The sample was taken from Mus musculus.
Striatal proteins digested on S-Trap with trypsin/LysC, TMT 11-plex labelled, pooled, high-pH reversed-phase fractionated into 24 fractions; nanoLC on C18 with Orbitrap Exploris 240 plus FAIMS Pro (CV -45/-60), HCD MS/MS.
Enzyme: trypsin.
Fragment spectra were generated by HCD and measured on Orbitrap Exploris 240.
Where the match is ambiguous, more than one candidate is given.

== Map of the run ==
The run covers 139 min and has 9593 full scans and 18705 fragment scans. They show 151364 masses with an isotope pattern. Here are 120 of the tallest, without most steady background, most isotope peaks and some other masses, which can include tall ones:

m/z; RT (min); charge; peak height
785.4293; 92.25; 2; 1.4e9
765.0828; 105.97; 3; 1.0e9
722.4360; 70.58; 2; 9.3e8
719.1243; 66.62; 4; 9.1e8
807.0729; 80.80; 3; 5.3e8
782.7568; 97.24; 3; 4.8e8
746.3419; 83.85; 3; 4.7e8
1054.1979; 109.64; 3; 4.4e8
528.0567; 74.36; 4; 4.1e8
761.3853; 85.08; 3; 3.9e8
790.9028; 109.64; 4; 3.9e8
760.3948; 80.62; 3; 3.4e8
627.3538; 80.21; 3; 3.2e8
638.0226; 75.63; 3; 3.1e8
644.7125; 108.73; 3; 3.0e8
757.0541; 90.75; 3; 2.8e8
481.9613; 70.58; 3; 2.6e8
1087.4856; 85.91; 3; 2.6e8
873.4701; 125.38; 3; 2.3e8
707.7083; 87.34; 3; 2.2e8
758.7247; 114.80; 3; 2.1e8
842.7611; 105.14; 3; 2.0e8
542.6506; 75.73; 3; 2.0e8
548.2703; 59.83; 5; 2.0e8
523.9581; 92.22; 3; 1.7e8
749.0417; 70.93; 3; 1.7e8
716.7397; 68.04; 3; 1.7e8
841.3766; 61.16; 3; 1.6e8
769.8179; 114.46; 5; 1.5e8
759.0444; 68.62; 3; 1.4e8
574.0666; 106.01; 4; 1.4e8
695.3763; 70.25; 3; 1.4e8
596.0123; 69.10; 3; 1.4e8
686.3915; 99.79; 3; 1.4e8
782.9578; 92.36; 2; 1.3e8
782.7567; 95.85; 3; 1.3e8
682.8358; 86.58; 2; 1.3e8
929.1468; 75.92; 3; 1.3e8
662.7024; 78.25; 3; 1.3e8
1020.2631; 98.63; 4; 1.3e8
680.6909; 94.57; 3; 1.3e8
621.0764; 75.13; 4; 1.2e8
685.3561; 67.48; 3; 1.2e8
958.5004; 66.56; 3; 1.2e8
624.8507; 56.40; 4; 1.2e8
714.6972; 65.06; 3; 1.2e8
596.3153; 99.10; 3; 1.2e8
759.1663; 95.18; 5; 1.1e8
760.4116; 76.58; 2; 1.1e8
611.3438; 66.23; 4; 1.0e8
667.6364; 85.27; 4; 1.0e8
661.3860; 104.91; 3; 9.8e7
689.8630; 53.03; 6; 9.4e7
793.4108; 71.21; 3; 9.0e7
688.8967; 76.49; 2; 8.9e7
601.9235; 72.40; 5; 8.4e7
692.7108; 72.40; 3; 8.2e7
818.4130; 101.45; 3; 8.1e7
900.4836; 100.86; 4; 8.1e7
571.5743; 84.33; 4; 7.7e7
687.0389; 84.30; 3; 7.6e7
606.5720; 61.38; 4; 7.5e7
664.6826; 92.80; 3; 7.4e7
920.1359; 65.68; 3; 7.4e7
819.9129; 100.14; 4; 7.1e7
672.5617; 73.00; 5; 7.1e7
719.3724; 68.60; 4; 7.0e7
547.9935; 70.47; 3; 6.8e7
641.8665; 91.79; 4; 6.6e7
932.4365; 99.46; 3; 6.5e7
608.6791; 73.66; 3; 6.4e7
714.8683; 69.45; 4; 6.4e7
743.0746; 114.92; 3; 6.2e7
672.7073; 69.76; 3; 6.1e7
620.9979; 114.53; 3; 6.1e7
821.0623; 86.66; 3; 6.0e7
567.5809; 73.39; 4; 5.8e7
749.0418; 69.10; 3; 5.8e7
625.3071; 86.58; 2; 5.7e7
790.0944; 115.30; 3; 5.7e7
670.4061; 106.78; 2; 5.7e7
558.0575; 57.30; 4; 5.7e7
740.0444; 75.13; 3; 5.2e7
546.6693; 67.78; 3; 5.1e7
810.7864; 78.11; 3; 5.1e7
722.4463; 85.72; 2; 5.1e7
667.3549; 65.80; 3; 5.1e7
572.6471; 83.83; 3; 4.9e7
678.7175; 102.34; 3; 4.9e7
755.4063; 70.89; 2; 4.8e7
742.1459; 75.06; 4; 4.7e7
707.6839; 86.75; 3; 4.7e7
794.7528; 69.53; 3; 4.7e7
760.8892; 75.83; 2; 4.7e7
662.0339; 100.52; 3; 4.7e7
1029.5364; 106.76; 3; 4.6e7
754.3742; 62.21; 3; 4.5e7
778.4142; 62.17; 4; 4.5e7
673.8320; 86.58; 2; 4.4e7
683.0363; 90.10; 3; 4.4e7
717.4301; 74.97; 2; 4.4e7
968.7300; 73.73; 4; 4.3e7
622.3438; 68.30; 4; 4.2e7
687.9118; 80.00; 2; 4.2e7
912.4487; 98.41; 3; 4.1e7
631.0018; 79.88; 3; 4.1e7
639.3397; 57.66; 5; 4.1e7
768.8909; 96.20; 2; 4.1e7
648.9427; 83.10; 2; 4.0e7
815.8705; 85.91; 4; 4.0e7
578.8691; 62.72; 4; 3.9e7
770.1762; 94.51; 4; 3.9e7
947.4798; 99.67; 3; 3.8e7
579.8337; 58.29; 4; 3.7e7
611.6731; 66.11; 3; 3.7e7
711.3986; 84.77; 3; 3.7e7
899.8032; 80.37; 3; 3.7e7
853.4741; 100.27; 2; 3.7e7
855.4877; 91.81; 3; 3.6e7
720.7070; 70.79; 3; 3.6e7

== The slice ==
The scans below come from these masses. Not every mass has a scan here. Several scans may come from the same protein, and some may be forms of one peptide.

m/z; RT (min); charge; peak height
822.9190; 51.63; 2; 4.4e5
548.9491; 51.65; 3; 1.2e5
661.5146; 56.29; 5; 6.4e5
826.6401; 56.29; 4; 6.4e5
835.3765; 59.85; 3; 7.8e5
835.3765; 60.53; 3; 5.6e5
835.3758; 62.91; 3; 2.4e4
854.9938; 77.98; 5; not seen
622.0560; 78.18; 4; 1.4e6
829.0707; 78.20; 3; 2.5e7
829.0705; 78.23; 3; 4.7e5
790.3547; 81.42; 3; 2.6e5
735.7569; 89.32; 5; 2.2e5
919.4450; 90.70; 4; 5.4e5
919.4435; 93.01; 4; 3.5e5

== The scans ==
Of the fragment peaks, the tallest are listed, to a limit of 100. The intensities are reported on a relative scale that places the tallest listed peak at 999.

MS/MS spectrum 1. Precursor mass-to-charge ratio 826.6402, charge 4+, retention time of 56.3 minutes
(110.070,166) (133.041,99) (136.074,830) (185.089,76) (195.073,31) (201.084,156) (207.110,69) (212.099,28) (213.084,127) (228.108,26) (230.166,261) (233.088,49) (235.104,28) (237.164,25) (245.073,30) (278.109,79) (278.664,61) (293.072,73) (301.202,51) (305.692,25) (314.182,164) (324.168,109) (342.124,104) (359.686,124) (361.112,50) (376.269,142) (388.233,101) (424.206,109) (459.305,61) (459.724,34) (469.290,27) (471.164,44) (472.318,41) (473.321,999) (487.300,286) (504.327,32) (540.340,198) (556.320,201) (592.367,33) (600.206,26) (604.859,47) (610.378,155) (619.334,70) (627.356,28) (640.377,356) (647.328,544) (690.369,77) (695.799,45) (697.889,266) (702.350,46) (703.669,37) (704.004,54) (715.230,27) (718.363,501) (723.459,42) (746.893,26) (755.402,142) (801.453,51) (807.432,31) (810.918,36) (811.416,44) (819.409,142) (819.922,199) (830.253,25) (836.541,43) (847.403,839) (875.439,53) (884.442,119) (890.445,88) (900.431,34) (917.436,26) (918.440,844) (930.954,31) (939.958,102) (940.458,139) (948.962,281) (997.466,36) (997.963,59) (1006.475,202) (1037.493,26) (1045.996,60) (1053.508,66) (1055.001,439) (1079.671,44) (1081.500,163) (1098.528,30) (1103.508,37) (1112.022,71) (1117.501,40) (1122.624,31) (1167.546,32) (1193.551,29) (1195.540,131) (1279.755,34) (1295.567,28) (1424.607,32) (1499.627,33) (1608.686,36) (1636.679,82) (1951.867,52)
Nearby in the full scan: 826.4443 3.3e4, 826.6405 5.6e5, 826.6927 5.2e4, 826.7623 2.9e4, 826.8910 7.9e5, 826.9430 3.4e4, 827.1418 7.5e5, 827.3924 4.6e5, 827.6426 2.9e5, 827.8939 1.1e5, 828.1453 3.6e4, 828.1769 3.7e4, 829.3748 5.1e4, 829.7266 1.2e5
What each peak is: y1 = 376.269; y2 = 473.321; y2++ = 237.164; y3 = 610.378; y3++ = 305.692; y4 = 723.459; y5 = 836.541; y7 = 1079.671; y7++ = 540.340; y8++ = 604.859; y9 = 1279.755; y9++ = 640.377; y10++ = 697.889; y11++ = 755.402; y12++ = 819.922; y13++ = 884.442; y14++ = 948.962; y15++ = 1006.475; y16++ = 1055.001; y16+++ = 703.669; y17++ = 1112.022; y18++ = 1193.551; b1 = 301.202; b2 = 388.233; b3 = 487.300; b4 = 647.328; b5 = 718.363; b6 = 847.403; b7 = 918.440; b8 = 1081.500; b9 = 1195.540; y3-H2O = 592.367; y11-NH3++ = 746.893; y12-H2O++ = 810.918; y12-NH3++ = 811.416; y13-H2O++ = 875.439; y14-H2O++ = 939.958; y14-NH3++ = 940.458; y15-H2O++ = 997.466; y15-NH3++ = 997.963; y16-H2O++ = 1045.996; y17-NH3++ = 1103.508; b3-H2O = 469.290; b7-H2O = 900.431; a3 = 459.305; a4 = 619.334; a5 = 690.369; a6 = 819.409; a7 = 890.445; a8 = 1053.508; a9 = 1167.546; int PD-CO = 185.089; int AE = 201.084; int AY-CO = 207.110; int NP = 212.099; int PD = 213.084; int AY = 235.104; int DE = 245.073; int YN = 278.109; int PDE = 342.124; int C(+57.02)AE = 361.112; int PDEE = 471.164; int PDEEE = 600.206; int PDEEED = 715.230; Imm-H = 110.070; Imm-C(cam) = 133.041; Imm-Y = 136.074; whole tag = 230.166; y16+++ iso1 = 704.004
Assignment: (+229.16)-ASVC(+57.02)AEAYNPDEEEDDAESRIIHPK(+229.16)
Reliability: high, 99%
Source protein: cAMP-dependent protein kinase type II-beta regulatory subunit (Prkar2b, P31324)

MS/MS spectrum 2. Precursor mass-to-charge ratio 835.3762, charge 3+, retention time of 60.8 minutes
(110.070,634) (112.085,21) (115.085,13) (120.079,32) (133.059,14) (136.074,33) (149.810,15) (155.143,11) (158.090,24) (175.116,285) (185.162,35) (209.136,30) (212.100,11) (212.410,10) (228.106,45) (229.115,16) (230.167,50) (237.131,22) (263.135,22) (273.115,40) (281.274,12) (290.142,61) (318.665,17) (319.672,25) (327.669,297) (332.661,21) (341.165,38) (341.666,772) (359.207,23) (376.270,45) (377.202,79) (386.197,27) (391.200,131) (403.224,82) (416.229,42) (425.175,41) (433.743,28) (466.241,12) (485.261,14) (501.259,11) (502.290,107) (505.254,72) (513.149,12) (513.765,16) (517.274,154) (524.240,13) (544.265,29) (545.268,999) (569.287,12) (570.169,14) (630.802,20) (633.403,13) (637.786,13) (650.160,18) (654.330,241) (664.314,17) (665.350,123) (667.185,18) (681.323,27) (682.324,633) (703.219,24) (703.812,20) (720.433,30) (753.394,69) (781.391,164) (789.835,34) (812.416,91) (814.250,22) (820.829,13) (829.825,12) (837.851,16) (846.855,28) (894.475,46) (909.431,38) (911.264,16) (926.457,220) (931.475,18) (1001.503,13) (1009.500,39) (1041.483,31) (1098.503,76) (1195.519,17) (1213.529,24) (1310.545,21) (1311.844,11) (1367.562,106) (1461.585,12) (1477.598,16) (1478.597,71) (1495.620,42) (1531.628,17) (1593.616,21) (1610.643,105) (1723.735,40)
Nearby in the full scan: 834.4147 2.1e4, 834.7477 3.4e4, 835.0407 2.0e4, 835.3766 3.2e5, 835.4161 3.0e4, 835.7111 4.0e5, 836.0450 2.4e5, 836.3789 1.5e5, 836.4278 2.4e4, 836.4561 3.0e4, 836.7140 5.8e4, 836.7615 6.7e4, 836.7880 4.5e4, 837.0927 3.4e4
What each peak is: y1 = 175.116; y2 = 290.142; y3 = 403.224; y4 = 502.290; y5 = 665.350; y6 = 812.416; y7 = 926.457; y8 = 1041.483; y9 = 1098.503; y10 = 1213.529; y11 = 1310.545; y12 = 1367.562; y13 = 1495.620; y14 = 1610.643; y15 = 1723.735; b1 = 359.207; b2 = 416.229; b3 = 545.268; b4 = 682.324; b4++ = 341.666; b5 = 781.391; b5++ = 391.200; b6 = 894.475; b7 = 1009.500; b7++ = 505.254; b8++ = 569.287; b11++ = 703.812; b13++ = 789.835; b14++ = 846.855; y1-NH3 = 158.090; y2-NH3 = 273.115; y3-NH3 = 386.197; y4-NH3 = 485.261; y7-NH3 = 909.431; y10-H2O = 1195.519; y13-NH3 = 1478.597; y14-NH3 = 1593.616; b4-H2O = 664.314; b4-H2O++ = 332.661; b10-NH3++ = 637.786; b14-H2O++ = 837.851; a3 = 517.274; a4 = 654.330; a5 = 753.394; int HV-CO = 209.136; int ID = 229.115; int HV = 237.131; int YV = 263.135; int NFY = 425.175; int NFYV = 524.240; Imm-H = 110.070; Imm-R-NH3 = 112.085; Imm-F = 120.079; Imm-Y = 136.074; whole tag = 230.167
Assignment: (+229.16)-EGEHVIDQGD(-18.01)DGDNFYVIDR
Reliability: medium, 75%
Close rivals: (+229.16)-EGEHVIDQGDD(-18.01)GDNFYVIDR - very low, 10%
Positional isomers that this scan does not fully resolve.
Source protein: cAMP-dependent protein kinase type II-beta regulatory subunit (Prkar2b, P31324)

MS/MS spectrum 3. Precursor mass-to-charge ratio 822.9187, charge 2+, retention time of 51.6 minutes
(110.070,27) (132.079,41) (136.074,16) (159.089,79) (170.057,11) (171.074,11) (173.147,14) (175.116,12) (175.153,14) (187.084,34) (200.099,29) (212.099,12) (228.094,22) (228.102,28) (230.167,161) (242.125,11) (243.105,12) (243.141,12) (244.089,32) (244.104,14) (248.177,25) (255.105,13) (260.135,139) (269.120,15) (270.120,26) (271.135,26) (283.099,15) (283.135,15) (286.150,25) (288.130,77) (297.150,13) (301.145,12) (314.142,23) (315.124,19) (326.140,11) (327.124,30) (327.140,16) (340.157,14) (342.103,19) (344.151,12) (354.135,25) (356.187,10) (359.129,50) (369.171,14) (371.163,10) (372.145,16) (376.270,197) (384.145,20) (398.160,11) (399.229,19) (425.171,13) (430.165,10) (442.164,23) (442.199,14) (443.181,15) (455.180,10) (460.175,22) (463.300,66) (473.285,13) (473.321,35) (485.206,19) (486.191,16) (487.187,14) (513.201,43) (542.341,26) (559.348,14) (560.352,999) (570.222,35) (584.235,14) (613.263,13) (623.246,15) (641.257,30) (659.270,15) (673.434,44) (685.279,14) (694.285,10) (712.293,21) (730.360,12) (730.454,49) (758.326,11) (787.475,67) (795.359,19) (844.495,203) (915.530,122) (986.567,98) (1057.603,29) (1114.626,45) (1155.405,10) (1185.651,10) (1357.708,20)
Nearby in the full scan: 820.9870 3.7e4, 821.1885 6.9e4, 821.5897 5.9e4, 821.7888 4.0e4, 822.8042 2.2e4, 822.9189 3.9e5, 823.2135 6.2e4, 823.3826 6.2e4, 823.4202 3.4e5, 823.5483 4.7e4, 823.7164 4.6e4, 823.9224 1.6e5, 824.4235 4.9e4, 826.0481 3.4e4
What each peak is: y1 = 376.270; y2 = 463.300; y3 = 560.352; y4 = 673.434; y5 = 730.454; y6 = 787.475; y7 = 844.495; y8 = 915.530; y9 = 986.567; y10 = 1057.603; y11 = 1114.626; y12 = 1185.651; y14 = 1357.708; b2 = 288.130; b4 = 460.175; b7 = 659.270; y3-H2O = 542.341; b2-H2O = 270.120; b3-H2O = 327.140; b4-H2O = 442.164; b5-H2O = 513.201; b6-H2O = 570.222; b7-H2O = 641.257; b8-H2O = 712.293; a2 = 260.135; int AGA = 200.099; int AGGG = 243.105; int GDA = 244.089; int WG = 244.104; int AGAA = 271.135; int DAGA = 315.124; int WGD = 359.129; int WGDA = 430.165; Imm-W = 159.089; whole tag = 230.167
Assignment: TWGDAGAAAGGGIPSK(+229.16)
Reliability: high, 99%
Source protein: cAMP-dependent protein kinase type II-beta regulatory subunit (Prkar2b, P31324)

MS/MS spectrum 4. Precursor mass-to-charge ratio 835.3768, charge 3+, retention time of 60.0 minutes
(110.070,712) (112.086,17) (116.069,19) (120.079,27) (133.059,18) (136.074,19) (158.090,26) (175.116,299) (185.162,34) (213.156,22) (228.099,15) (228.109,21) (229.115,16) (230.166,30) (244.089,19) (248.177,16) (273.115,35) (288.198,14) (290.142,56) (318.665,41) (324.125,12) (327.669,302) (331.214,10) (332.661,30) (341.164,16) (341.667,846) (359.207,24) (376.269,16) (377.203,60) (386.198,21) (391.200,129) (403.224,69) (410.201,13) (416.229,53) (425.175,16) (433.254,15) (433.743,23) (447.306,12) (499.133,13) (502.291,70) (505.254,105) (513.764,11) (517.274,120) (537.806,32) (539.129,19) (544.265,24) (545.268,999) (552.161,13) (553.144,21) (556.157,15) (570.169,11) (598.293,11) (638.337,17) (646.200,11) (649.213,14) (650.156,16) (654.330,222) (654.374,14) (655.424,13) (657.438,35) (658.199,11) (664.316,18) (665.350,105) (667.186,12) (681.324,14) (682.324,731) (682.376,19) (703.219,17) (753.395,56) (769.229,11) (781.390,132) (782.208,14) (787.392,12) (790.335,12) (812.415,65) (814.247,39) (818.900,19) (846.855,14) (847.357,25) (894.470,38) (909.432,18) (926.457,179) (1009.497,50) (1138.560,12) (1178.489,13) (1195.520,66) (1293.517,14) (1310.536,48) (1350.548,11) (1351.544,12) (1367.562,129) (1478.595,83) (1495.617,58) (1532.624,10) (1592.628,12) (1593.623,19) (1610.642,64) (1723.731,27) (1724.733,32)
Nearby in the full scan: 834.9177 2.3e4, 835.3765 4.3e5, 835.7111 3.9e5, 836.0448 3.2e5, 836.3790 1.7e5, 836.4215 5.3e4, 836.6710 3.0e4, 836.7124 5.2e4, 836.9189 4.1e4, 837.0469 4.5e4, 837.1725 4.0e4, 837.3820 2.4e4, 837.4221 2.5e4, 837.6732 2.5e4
What each peak is: y1 = 175.116; y2 = 290.142; y3 = 403.224; y4 = 502.291; y5 = 665.350; y6 = 812.415; y7 = 926.457; y10 = 1195.520; y11 = 1310.536; y12 = 1367.562; y13 = 1495.617; y14 = 1610.642; y15 = 1723.731; b1 = 359.207; b2 = 416.229; b3 = 545.268; b4 = 682.324; b4++ = 341.667; b5 = 781.390; b5++ = 391.200; b6 = 894.470; b7 = 1009.497; b7++ = 505.254; b14++ = 846.855; y1-NH3 = 158.090; y2-NH3 = 273.115; y3-NH3 = 386.198; y7-NH3 = 909.432; y10-NH3 = 1178.489; y11-NH3 = 1293.517; y12-NH3 = 1350.548; y13-NH3 = 1478.595; y14-H2O = 1592.628; y14-NH3 = 1593.623; b4-H2O = 664.316; b4-H2O++ = 332.661; a1 = 331.214; a3 = 517.274; a4 = 654.330; a5 = 753.395; int VI-CO = 185.162; int VI = 213.156; int ID = 229.115; int DQ = 244.089; int GEH = 324.125; int FYV = 410.201; int NFY = 425.175; Imm-H = 110.070; Imm-R-NH3 = 112.086; Imm-F = 120.079; Imm-Y = 136.074; whole tag = 230.166; b14++ iso1 = 847.357; y12-NH3 iso1 = 1351.544; y15 iso1 = 1724.733
Assignment: (+229.16)-EGEHVIDQGDD(-18.01)GDNFYVIDR
Reliability: low, 45%
Close rivals: (+229.16)-EGEHVIDQGDDGD(-18.01)NFYVIDR - low, 45%
Positional isomers that this scan does not fully resolve.
Source protein: cAMP-dependent protein kinase type II-beta regulatory subunit (Prkar2b, P31324)

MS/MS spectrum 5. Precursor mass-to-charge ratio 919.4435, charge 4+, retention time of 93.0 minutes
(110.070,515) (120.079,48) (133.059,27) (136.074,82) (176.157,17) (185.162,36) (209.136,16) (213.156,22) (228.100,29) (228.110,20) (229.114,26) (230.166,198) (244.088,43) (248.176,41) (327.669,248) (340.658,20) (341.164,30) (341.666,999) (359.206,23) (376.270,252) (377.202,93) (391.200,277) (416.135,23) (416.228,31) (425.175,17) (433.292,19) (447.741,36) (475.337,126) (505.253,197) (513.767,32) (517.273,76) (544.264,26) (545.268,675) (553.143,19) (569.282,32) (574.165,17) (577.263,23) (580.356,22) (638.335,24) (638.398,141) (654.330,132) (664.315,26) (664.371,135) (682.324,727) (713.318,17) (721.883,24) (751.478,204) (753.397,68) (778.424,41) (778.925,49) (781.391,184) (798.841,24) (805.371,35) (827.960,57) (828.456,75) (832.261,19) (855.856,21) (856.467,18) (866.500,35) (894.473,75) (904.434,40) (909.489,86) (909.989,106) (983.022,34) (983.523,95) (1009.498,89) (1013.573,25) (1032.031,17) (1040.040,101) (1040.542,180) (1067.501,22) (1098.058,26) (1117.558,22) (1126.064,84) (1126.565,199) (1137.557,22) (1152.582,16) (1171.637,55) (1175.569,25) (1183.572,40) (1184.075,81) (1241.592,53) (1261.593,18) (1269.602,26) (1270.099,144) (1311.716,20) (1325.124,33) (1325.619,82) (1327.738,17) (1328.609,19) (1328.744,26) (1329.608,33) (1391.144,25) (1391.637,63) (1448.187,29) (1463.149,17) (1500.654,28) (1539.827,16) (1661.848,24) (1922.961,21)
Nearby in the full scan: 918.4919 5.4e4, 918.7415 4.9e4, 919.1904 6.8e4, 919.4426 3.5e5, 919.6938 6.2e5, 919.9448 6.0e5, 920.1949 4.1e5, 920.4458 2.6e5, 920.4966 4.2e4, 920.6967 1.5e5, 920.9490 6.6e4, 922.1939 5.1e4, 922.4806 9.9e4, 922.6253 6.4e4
What each peak is: y1 = 376.270; y2 = 475.337; y3 = 638.398; y4 = 751.478; y5 = 866.500; y6 = 1013.573; y8 = 1171.637; y9 = 1327.738; y9++ = 664.371; y10++ = 721.883; y11++ = 778.424; y12++ = 827.960; y13++ = 909.489; y14++ = 983.022; y15++ = 1040.040; y17++ = 1126.064; y18++ = 1183.572; y20++ = 1269.602; y22++ = 1391.144; b1 = 359.206; b2 = 416.228; b3 = 545.268; b4 = 682.324; b4++ = 341.666; b5 = 781.391; b5++ = 391.200; b6 = 894.473; b6++ = 447.741; b7 = 1009.498; b7++ = 505.253; b8 = 1137.557; b8++ = 569.282; b13++ = 798.841; b14++ = 855.856; y17-NH3++ = 1117.558; y21-NH3++ = 1325.124; b4-H2O = 664.315; a3 = 517.273; a4 = 654.330; a5 = 753.397; int VI-CO = 185.162; int VI = 213.156; int ID = 229.114; int DQ = 244.088; int DQGD = 416.135; int NFY = 425.175; Imm-H = 110.070; Imm-F = 120.079; Imm-Y = 136.074; whole tag = 230.166; y11++ iso1 = 778.925; y12++ iso1 = 828.456; y13++ iso1 = 909.989; y15++ iso1 = 1040.542; y17++ iso1 = 1126.565; y18++ iso1 = 1184.075; y21-NH3++ iso1 = 1325.619; y9 iso1 = 1328.744; y22++ iso1 = 1391.637
Assignment: (+229.16)-EGEHVIDQGDDGDNFYVIDRGTFDIYVK(+229.16)
Reliability: high, 99%
Source protein: cAMP-dependent protein kinase type II-beta regulatory subunit (Prkar2b, P31324)

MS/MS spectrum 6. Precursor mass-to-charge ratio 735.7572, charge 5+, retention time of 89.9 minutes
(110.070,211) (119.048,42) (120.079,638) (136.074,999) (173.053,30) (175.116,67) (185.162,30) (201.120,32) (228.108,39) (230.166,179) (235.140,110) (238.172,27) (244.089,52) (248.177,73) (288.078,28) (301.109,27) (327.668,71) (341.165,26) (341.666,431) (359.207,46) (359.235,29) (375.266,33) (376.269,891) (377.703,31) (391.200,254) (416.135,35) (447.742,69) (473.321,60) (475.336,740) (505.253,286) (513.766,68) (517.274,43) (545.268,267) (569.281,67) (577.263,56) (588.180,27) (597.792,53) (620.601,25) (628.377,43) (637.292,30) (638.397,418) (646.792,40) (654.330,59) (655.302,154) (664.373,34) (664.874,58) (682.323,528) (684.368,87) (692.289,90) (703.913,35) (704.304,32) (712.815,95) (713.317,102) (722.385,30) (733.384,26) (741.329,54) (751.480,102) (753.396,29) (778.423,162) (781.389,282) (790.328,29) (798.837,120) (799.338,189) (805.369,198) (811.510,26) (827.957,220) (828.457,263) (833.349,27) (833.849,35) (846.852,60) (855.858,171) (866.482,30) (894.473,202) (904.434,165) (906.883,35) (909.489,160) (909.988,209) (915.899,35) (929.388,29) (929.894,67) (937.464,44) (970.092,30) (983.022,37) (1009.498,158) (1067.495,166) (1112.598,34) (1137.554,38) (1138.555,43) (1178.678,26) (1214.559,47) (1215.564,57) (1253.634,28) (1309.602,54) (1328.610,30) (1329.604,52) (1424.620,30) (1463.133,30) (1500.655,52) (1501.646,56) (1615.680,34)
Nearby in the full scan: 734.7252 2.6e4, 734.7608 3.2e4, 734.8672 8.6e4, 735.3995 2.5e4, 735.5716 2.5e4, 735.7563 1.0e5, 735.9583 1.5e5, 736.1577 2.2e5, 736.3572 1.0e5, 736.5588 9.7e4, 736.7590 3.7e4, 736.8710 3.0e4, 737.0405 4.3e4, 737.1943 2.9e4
The same neutral mass as scan 5, in a different charge state, but 3 min earlier. Shared peaks include that scan's y2, y3, y4, y9++, y11++, y12++, y13++ and y14++.
What each peak is: y1 = 376.269; y2 = 475.336; y2++ = 238.172; y3 = 638.397; y4 = 751.480; y9++ = 664.373; y11++ = 778.423; y12++ = 827.957; y13++ = 909.489; y14++ = 983.022; b1 = 359.207; b3 = 545.268; b4 = 682.323; b4++ = 341.666; b5 = 781.389; b5++ = 391.200; b6 = 894.473; b6++ = 447.742; b7 = 1009.498; b7++ = 505.253; b8 = 1137.554; b8++ = 569.281; b9++ = 597.792; b10 = 1309.602; b10++ = 655.302; b11 = 1424.620; b11++ = 712.815; b12++ = 741.329; b13++ = 798.837; b14++ = 855.858; b15++ = 929.388; b10-NH3++ = 646.792; b11-NH3++ = 704.304; b13-NH3++ = 790.328; b14-H2O++ = 846.852; a3 = 517.274; a4 = 654.330; a5 = 753.396; a6 = 866.482; int GD = 173.053; int DQ = 244.089; int GDD = 288.078; int DQG = 301.109; int DQGD = 416.135; Imm-H = 110.070; Imm-F = 120.079; Imm-Y = 136.074; whole tag = 230.166; b11++ iso1 = 713.317; b13++ iso1 = 799.338; y12++ iso1 = 828.457; y13++ iso1 = 909.988; b8 iso1 = 1138.555
Assignment: (+229.16)-EGEHVIDQGDDGDNFYVIDRGTFDIYVK(+229.16)
Reliability: high, 99%
Source protein: cAMP-dependent protein kinase type II-beta regulatory subunit (Prkar2b, P31324)

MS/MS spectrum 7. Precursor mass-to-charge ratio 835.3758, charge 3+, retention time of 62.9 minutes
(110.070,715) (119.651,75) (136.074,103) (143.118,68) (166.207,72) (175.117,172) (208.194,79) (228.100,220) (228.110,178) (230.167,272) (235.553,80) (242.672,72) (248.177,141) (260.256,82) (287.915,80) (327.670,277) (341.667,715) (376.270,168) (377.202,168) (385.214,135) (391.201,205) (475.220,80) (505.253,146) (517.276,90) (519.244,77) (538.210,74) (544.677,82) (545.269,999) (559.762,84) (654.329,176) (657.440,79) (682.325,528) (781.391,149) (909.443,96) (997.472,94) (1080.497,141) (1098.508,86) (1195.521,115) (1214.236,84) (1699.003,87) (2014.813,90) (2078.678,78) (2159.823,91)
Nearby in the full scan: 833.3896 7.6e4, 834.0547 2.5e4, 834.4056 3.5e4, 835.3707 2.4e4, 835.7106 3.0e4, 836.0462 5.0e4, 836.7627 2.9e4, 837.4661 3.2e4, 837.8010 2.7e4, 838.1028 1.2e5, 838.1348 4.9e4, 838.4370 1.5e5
What each peak is: y1 = 175.117; y3 = 385.214; y9 = 1080.497; y10 = 1195.521; b3 = 545.269; b4 = 682.325; b4++ = 341.667; b5 = 781.391; b5++ = 391.201; b7++ = 505.253; a3 = 517.276; a4 = 654.329; Imm-H = 110.070; Imm-Y = 136.074; whole tag = 230.167
Assignment: (+229.16)-EGEHVIDQGDDGDNFYVID(-18.01)R
Reliability: very low, 25%
Close rivals: (+229.16)-EGEHVIDQGDDGD(-18.01)NFYVIDR - very low, 5%; (+229.16)-EGEHVIDQGDD(-18.01)GDNFYVIDR - very low, 5%; anything else - medium, 65%
Positional isomers that this scan does not fully resolve.
Source protein: cAMP-dependent protein kinase type II-beta regulatory subunit (Prkar2b, P31324), if the peptide is right

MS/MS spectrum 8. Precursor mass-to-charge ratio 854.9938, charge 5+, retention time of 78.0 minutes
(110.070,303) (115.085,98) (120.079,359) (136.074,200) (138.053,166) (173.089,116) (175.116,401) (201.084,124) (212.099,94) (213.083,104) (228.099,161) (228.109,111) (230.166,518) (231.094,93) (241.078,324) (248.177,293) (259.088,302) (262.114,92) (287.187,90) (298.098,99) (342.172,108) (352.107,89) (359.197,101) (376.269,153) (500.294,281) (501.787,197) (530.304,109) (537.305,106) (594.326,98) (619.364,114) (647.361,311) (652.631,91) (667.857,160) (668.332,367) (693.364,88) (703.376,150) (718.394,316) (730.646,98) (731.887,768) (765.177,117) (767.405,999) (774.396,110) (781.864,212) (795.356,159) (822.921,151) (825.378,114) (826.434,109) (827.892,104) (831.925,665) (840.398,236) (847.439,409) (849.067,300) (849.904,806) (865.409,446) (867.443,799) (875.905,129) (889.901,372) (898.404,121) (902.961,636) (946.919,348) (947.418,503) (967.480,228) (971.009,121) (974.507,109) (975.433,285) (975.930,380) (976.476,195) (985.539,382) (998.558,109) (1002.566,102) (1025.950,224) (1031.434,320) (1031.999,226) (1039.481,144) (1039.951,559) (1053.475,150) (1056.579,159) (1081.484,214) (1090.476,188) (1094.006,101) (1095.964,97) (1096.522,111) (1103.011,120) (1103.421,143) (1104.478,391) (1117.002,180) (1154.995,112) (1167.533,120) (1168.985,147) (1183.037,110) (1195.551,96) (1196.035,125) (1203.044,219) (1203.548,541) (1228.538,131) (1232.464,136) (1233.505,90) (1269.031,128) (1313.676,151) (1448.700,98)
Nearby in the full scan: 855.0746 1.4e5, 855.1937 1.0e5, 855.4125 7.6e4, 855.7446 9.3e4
What each peak is: y1 = 175.116; y5 = 693.364; y8 = 1002.566; y8++ = 501.787; y9++ = 537.305; y10++ = 594.326; y11++ = 667.857; y12++ = 703.376; y13++ = 731.887; y14++ = 767.405; y15++ = 831.925; y16++ = 867.443; y17++ = 902.961; y18++ = 967.480; y19++ = 1031.999; y20++ = 1096.522; b1 = 287.187; b3 = 500.294; b4 = 647.361; b5 = 718.394; b6 = 847.439; b7 = 976.476; b12++ = 781.864; b13++ = 825.378; b14++ = 889.901; b15++ = 946.919; b16++ = 975.433; b17++ = 1039.951; b18++ = 1104.478; b19++ = 1168.985; b20++ = 1233.505; b21++ = 1269.031; y8-NH3 = 985.539; y9-NH3 = 1056.579; y15-H2O++ = 822.921; b17-NH3++ = 1031.434; b18-NH3++ = 1095.964; a4 = 619.364; int AE-CO = 173.089; int AE = 201.084; int EE-CO = 231.094; int EE-H2O = 241.078; int EE = 259.088; int NF = 262.114; Imm-F = 120.079; whole tag = 230.166; b15++ iso1 = 947.418; b16++ iso1 = 975.930
Assignment: (+229.16)-GVNFAEEPMRSDSENGEEEEAAEAGAFNAPVINRFTR at M+1
Reliability: high, 99%
Source protein: cAMP-dependent protein kinase type II-beta regulatory subunit (Prkar2b, P31324)

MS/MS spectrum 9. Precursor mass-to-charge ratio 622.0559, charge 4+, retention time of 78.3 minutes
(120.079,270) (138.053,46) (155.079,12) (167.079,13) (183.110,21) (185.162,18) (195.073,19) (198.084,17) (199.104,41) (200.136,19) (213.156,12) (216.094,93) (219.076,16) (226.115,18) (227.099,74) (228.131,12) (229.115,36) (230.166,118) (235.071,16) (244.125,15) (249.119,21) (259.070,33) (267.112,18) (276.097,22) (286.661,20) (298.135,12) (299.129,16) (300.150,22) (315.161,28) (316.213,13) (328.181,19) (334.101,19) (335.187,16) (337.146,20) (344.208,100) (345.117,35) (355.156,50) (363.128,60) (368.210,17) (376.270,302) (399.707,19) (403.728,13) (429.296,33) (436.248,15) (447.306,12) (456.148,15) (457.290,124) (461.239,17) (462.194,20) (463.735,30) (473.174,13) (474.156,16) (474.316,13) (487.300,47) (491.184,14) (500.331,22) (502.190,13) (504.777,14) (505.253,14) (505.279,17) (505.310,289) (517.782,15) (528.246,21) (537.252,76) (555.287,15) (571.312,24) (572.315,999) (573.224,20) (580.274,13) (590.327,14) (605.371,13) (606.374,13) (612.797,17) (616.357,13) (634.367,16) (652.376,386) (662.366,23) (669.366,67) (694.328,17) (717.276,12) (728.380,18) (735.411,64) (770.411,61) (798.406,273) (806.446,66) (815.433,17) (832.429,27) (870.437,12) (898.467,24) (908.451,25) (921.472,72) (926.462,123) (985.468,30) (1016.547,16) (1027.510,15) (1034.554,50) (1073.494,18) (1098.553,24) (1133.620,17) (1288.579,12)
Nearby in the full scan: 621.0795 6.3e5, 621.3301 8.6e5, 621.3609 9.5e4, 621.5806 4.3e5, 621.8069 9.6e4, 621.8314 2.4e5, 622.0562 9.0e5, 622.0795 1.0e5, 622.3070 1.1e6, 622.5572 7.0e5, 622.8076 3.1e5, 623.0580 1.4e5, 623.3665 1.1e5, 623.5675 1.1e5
What each peak is: y1 = 376.270; y2 = 505.310; y3 = 652.376; y5 = 870.437; y6 = 985.468; y7 = 1098.553; b1 = 344.208; b2 = 457.290; b3 = 572.315; b4 = 669.366; b5 = 798.406; b6 = 926.462; b7 = 1073.494; b9 = 1288.579; y2-H2O = 487.300; y3-H2O = 634.367; y4-CH4SO = 735.411; y5-CH4SO = 806.446; y6-CH4SO = 921.472; y7-CH4SO = 1034.554; y8-CH4SO = 1133.620; b3-NH3 = 555.287; b6-H2O = 908.451; a1 = 316.213; a2 = 429.296; a5 = 770.411; a6 = 898.467; int VL-CO = 185.162; int SQ-H2O = 198.084; int PE-CO = 199.104; int QV-CO = 200.136; int VL = 213.156; int SQ = 216.094; int AM(+15.99) = 219.076; int PE = 227.099; int QV = 228.131; int LD = 229.115; int M(+15.99)S = 235.071; int QM(+15.99) = 276.097; int LDA = 300.150; int SQV = 315.161; int VLD = 328.181; int DAM(+15.99) = 334.101; int PEQ-H2O = 337.146; int QM(+15.99)S-H2O = 345.117; int PEQ = 355.156; int QM(+15.99)S = 363.128; int M(+15.99)SQV = 462.194; int QM(+15.99)SQ = 491.184; int PEQM(+15.99) = 502.190; int PEQM(+15.99)SQ = 717.276; Imm-F = 120.079; whole tag = 230.166
Assignment: (+229.16)-NLDPEQM(+15.99)SQVLDAM(+15.99)FEK(+229.16)
Reliability: high, 99%
Source protein: cAMP-dependent protein kinase type II-beta regulatory subunit (Prkar2b, P31324)

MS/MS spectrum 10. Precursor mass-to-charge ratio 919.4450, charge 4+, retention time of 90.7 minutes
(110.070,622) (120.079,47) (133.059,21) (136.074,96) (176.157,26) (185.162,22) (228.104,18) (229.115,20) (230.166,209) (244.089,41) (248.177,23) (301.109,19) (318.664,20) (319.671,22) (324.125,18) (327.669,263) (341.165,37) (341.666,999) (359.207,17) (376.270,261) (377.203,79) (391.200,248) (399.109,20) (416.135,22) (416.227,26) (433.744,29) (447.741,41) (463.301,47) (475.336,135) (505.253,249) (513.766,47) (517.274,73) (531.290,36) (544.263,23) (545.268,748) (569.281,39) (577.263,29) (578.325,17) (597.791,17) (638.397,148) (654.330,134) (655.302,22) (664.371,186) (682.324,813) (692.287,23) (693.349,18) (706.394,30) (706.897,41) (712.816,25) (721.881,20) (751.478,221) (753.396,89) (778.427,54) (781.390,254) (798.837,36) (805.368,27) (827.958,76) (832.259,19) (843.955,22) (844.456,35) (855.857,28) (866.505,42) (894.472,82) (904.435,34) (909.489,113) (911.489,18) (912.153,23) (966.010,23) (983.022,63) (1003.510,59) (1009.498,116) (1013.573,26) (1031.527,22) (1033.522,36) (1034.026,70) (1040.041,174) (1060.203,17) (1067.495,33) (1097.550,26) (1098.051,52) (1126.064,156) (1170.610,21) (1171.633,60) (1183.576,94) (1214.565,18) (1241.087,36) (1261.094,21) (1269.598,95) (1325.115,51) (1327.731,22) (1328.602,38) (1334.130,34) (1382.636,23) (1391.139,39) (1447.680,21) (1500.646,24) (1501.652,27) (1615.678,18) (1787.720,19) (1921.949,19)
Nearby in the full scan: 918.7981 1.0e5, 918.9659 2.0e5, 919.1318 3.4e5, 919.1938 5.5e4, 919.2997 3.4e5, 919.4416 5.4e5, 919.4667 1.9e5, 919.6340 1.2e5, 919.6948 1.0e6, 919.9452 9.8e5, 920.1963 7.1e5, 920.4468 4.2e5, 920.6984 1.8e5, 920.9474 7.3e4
Same neutral mass as scan 6, in a different charge state. Shared peaks include that scan's y2, y3, y4, y9++, y11++, y12++, y13++ and y14++.
What each peak is: y1 = 376.270; y2 = 475.336; y3 = 638.397; y4 = 751.478; y5 = 866.505; y6 = 1013.573; y8 = 1171.633; y9 = 1327.731; y9++ = 664.371; y10++ = 721.881; y11++ = 778.427; y12++ = 827.958; y13++ = 909.489; y14++ = 983.022; y15++ = 1040.041; y16++ = 1097.550; y17++ = 1126.064; y18++ = 1183.576; y19++ = 1241.087; y20++ = 1269.598; y22++ = 1391.139; y23++ = 1447.680; b1 = 359.207; b2 = 416.227; b3 = 545.268; b4 = 682.324; b4++ = 341.666; b5 = 781.390; b5++ = 391.200; b6 = 894.472; b6++ = 447.741; b7 = 1009.498; b7++ = 505.253; b8++ = 569.281; b9++ = 597.791; b10++ = 655.302; b11++ = 712.816; b13++ = 798.837; b14++ = 855.857; y15-NH3++ = 1031.527; y20-NH3++ = 1261.094; y21-NH3++ = 1325.115; y22-NH3++ = 1382.636; a3 = 517.274; a4 = 654.330; a5 = 753.396; int ID = 229.115; int DQ = 244.089; int DQG = 301.109; int GEH = 324.125; int DQGD = 416.135; Imm-H = 110.070; Imm-F = 120.079; Imm-Y = 136.074; whole tag = 230.166; y16++ iso1 = 1098.051
Assignment: (+229.16)-EGEHVIDQGDDGDNFYVIDRGTFDIYVK(+229.16)
Reliability: high, 99%
Source protein: cAMP-dependent protein kinase type II-beta regulatory subunit (Prkar2b, P31324)

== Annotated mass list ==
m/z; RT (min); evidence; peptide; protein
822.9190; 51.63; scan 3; TWGDAGAAAGGGIPSK(+229.16); Prkar2b
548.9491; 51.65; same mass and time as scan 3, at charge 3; TWGDAGAAAGGGIPSK(+229.16); Prkar2b
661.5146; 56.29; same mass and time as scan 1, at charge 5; (+229.16)-ASVC(+57.02)AEAYNPDEEEDDAESRIIHPK(+229.16); Prkar2b
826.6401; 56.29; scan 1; (+229.16)-ASVC(+57.02)AEAYNPDEEEDDAESRIIHPK(+229.16); Prkar2b
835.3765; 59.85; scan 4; (+229.16)-EGEHVIDQGDD(-18.01)GDNFYVIDR (site uncertain); Prkar2b
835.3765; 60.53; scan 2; (+229.16)-EGEHVIDQGD(-18.01)DGDNFYVIDR (site uncertain); Prkar2b
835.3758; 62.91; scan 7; (+229.16)-EGEHVIDQGDDGDNFYVID(-18.01)R (only a guess); Prkar2b, if the peptide is right
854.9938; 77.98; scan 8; (+229.16)-GVNFAEEPMRSDSENGEEEEAAEAGAFNAPVINRFTR at M+1; Prkar2b
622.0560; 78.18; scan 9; (+229.16)-NLDPEQM(+15.99)SQVLDAM(+15.99)FEK(+229.16); Prkar2b
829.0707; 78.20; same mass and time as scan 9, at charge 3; (+229.16)-NLDPEQM(+15.99)SQVLDAM(+15.99)FEK(+229.16); Prkar2b
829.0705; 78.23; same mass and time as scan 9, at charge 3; (+229.16)-NLDPEQM(+15.99)SQVLDAM(+15.99)FEK(+229.16); Prkar2b
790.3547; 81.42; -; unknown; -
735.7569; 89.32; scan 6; (+229.16)-EGEHVIDQGDDGDNFYVIDRGTFDIYVK(+229.16); Prkar2b
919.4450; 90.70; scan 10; (+229.16)-EGEHVIDQGDDGDNFYVIDRGTFDIYVK(+229.16); Prkar2b
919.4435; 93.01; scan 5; (+229.16)-EGEHVIDQGDDGDNFYVIDRGTFDIYVK(+229.16); Prkar2b

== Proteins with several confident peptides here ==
- Scans 1, 2, 3, 4, 5, 6, 8, 9 and 10: 6 peptides of cAMP-dependent protein kinase type II-beta regulatory subunit (Prkar2b, P31324). These scans cover residues 57-109, 111-135, 155-171 and 175-202 of its 416 residues. Scan 7 may belong here too.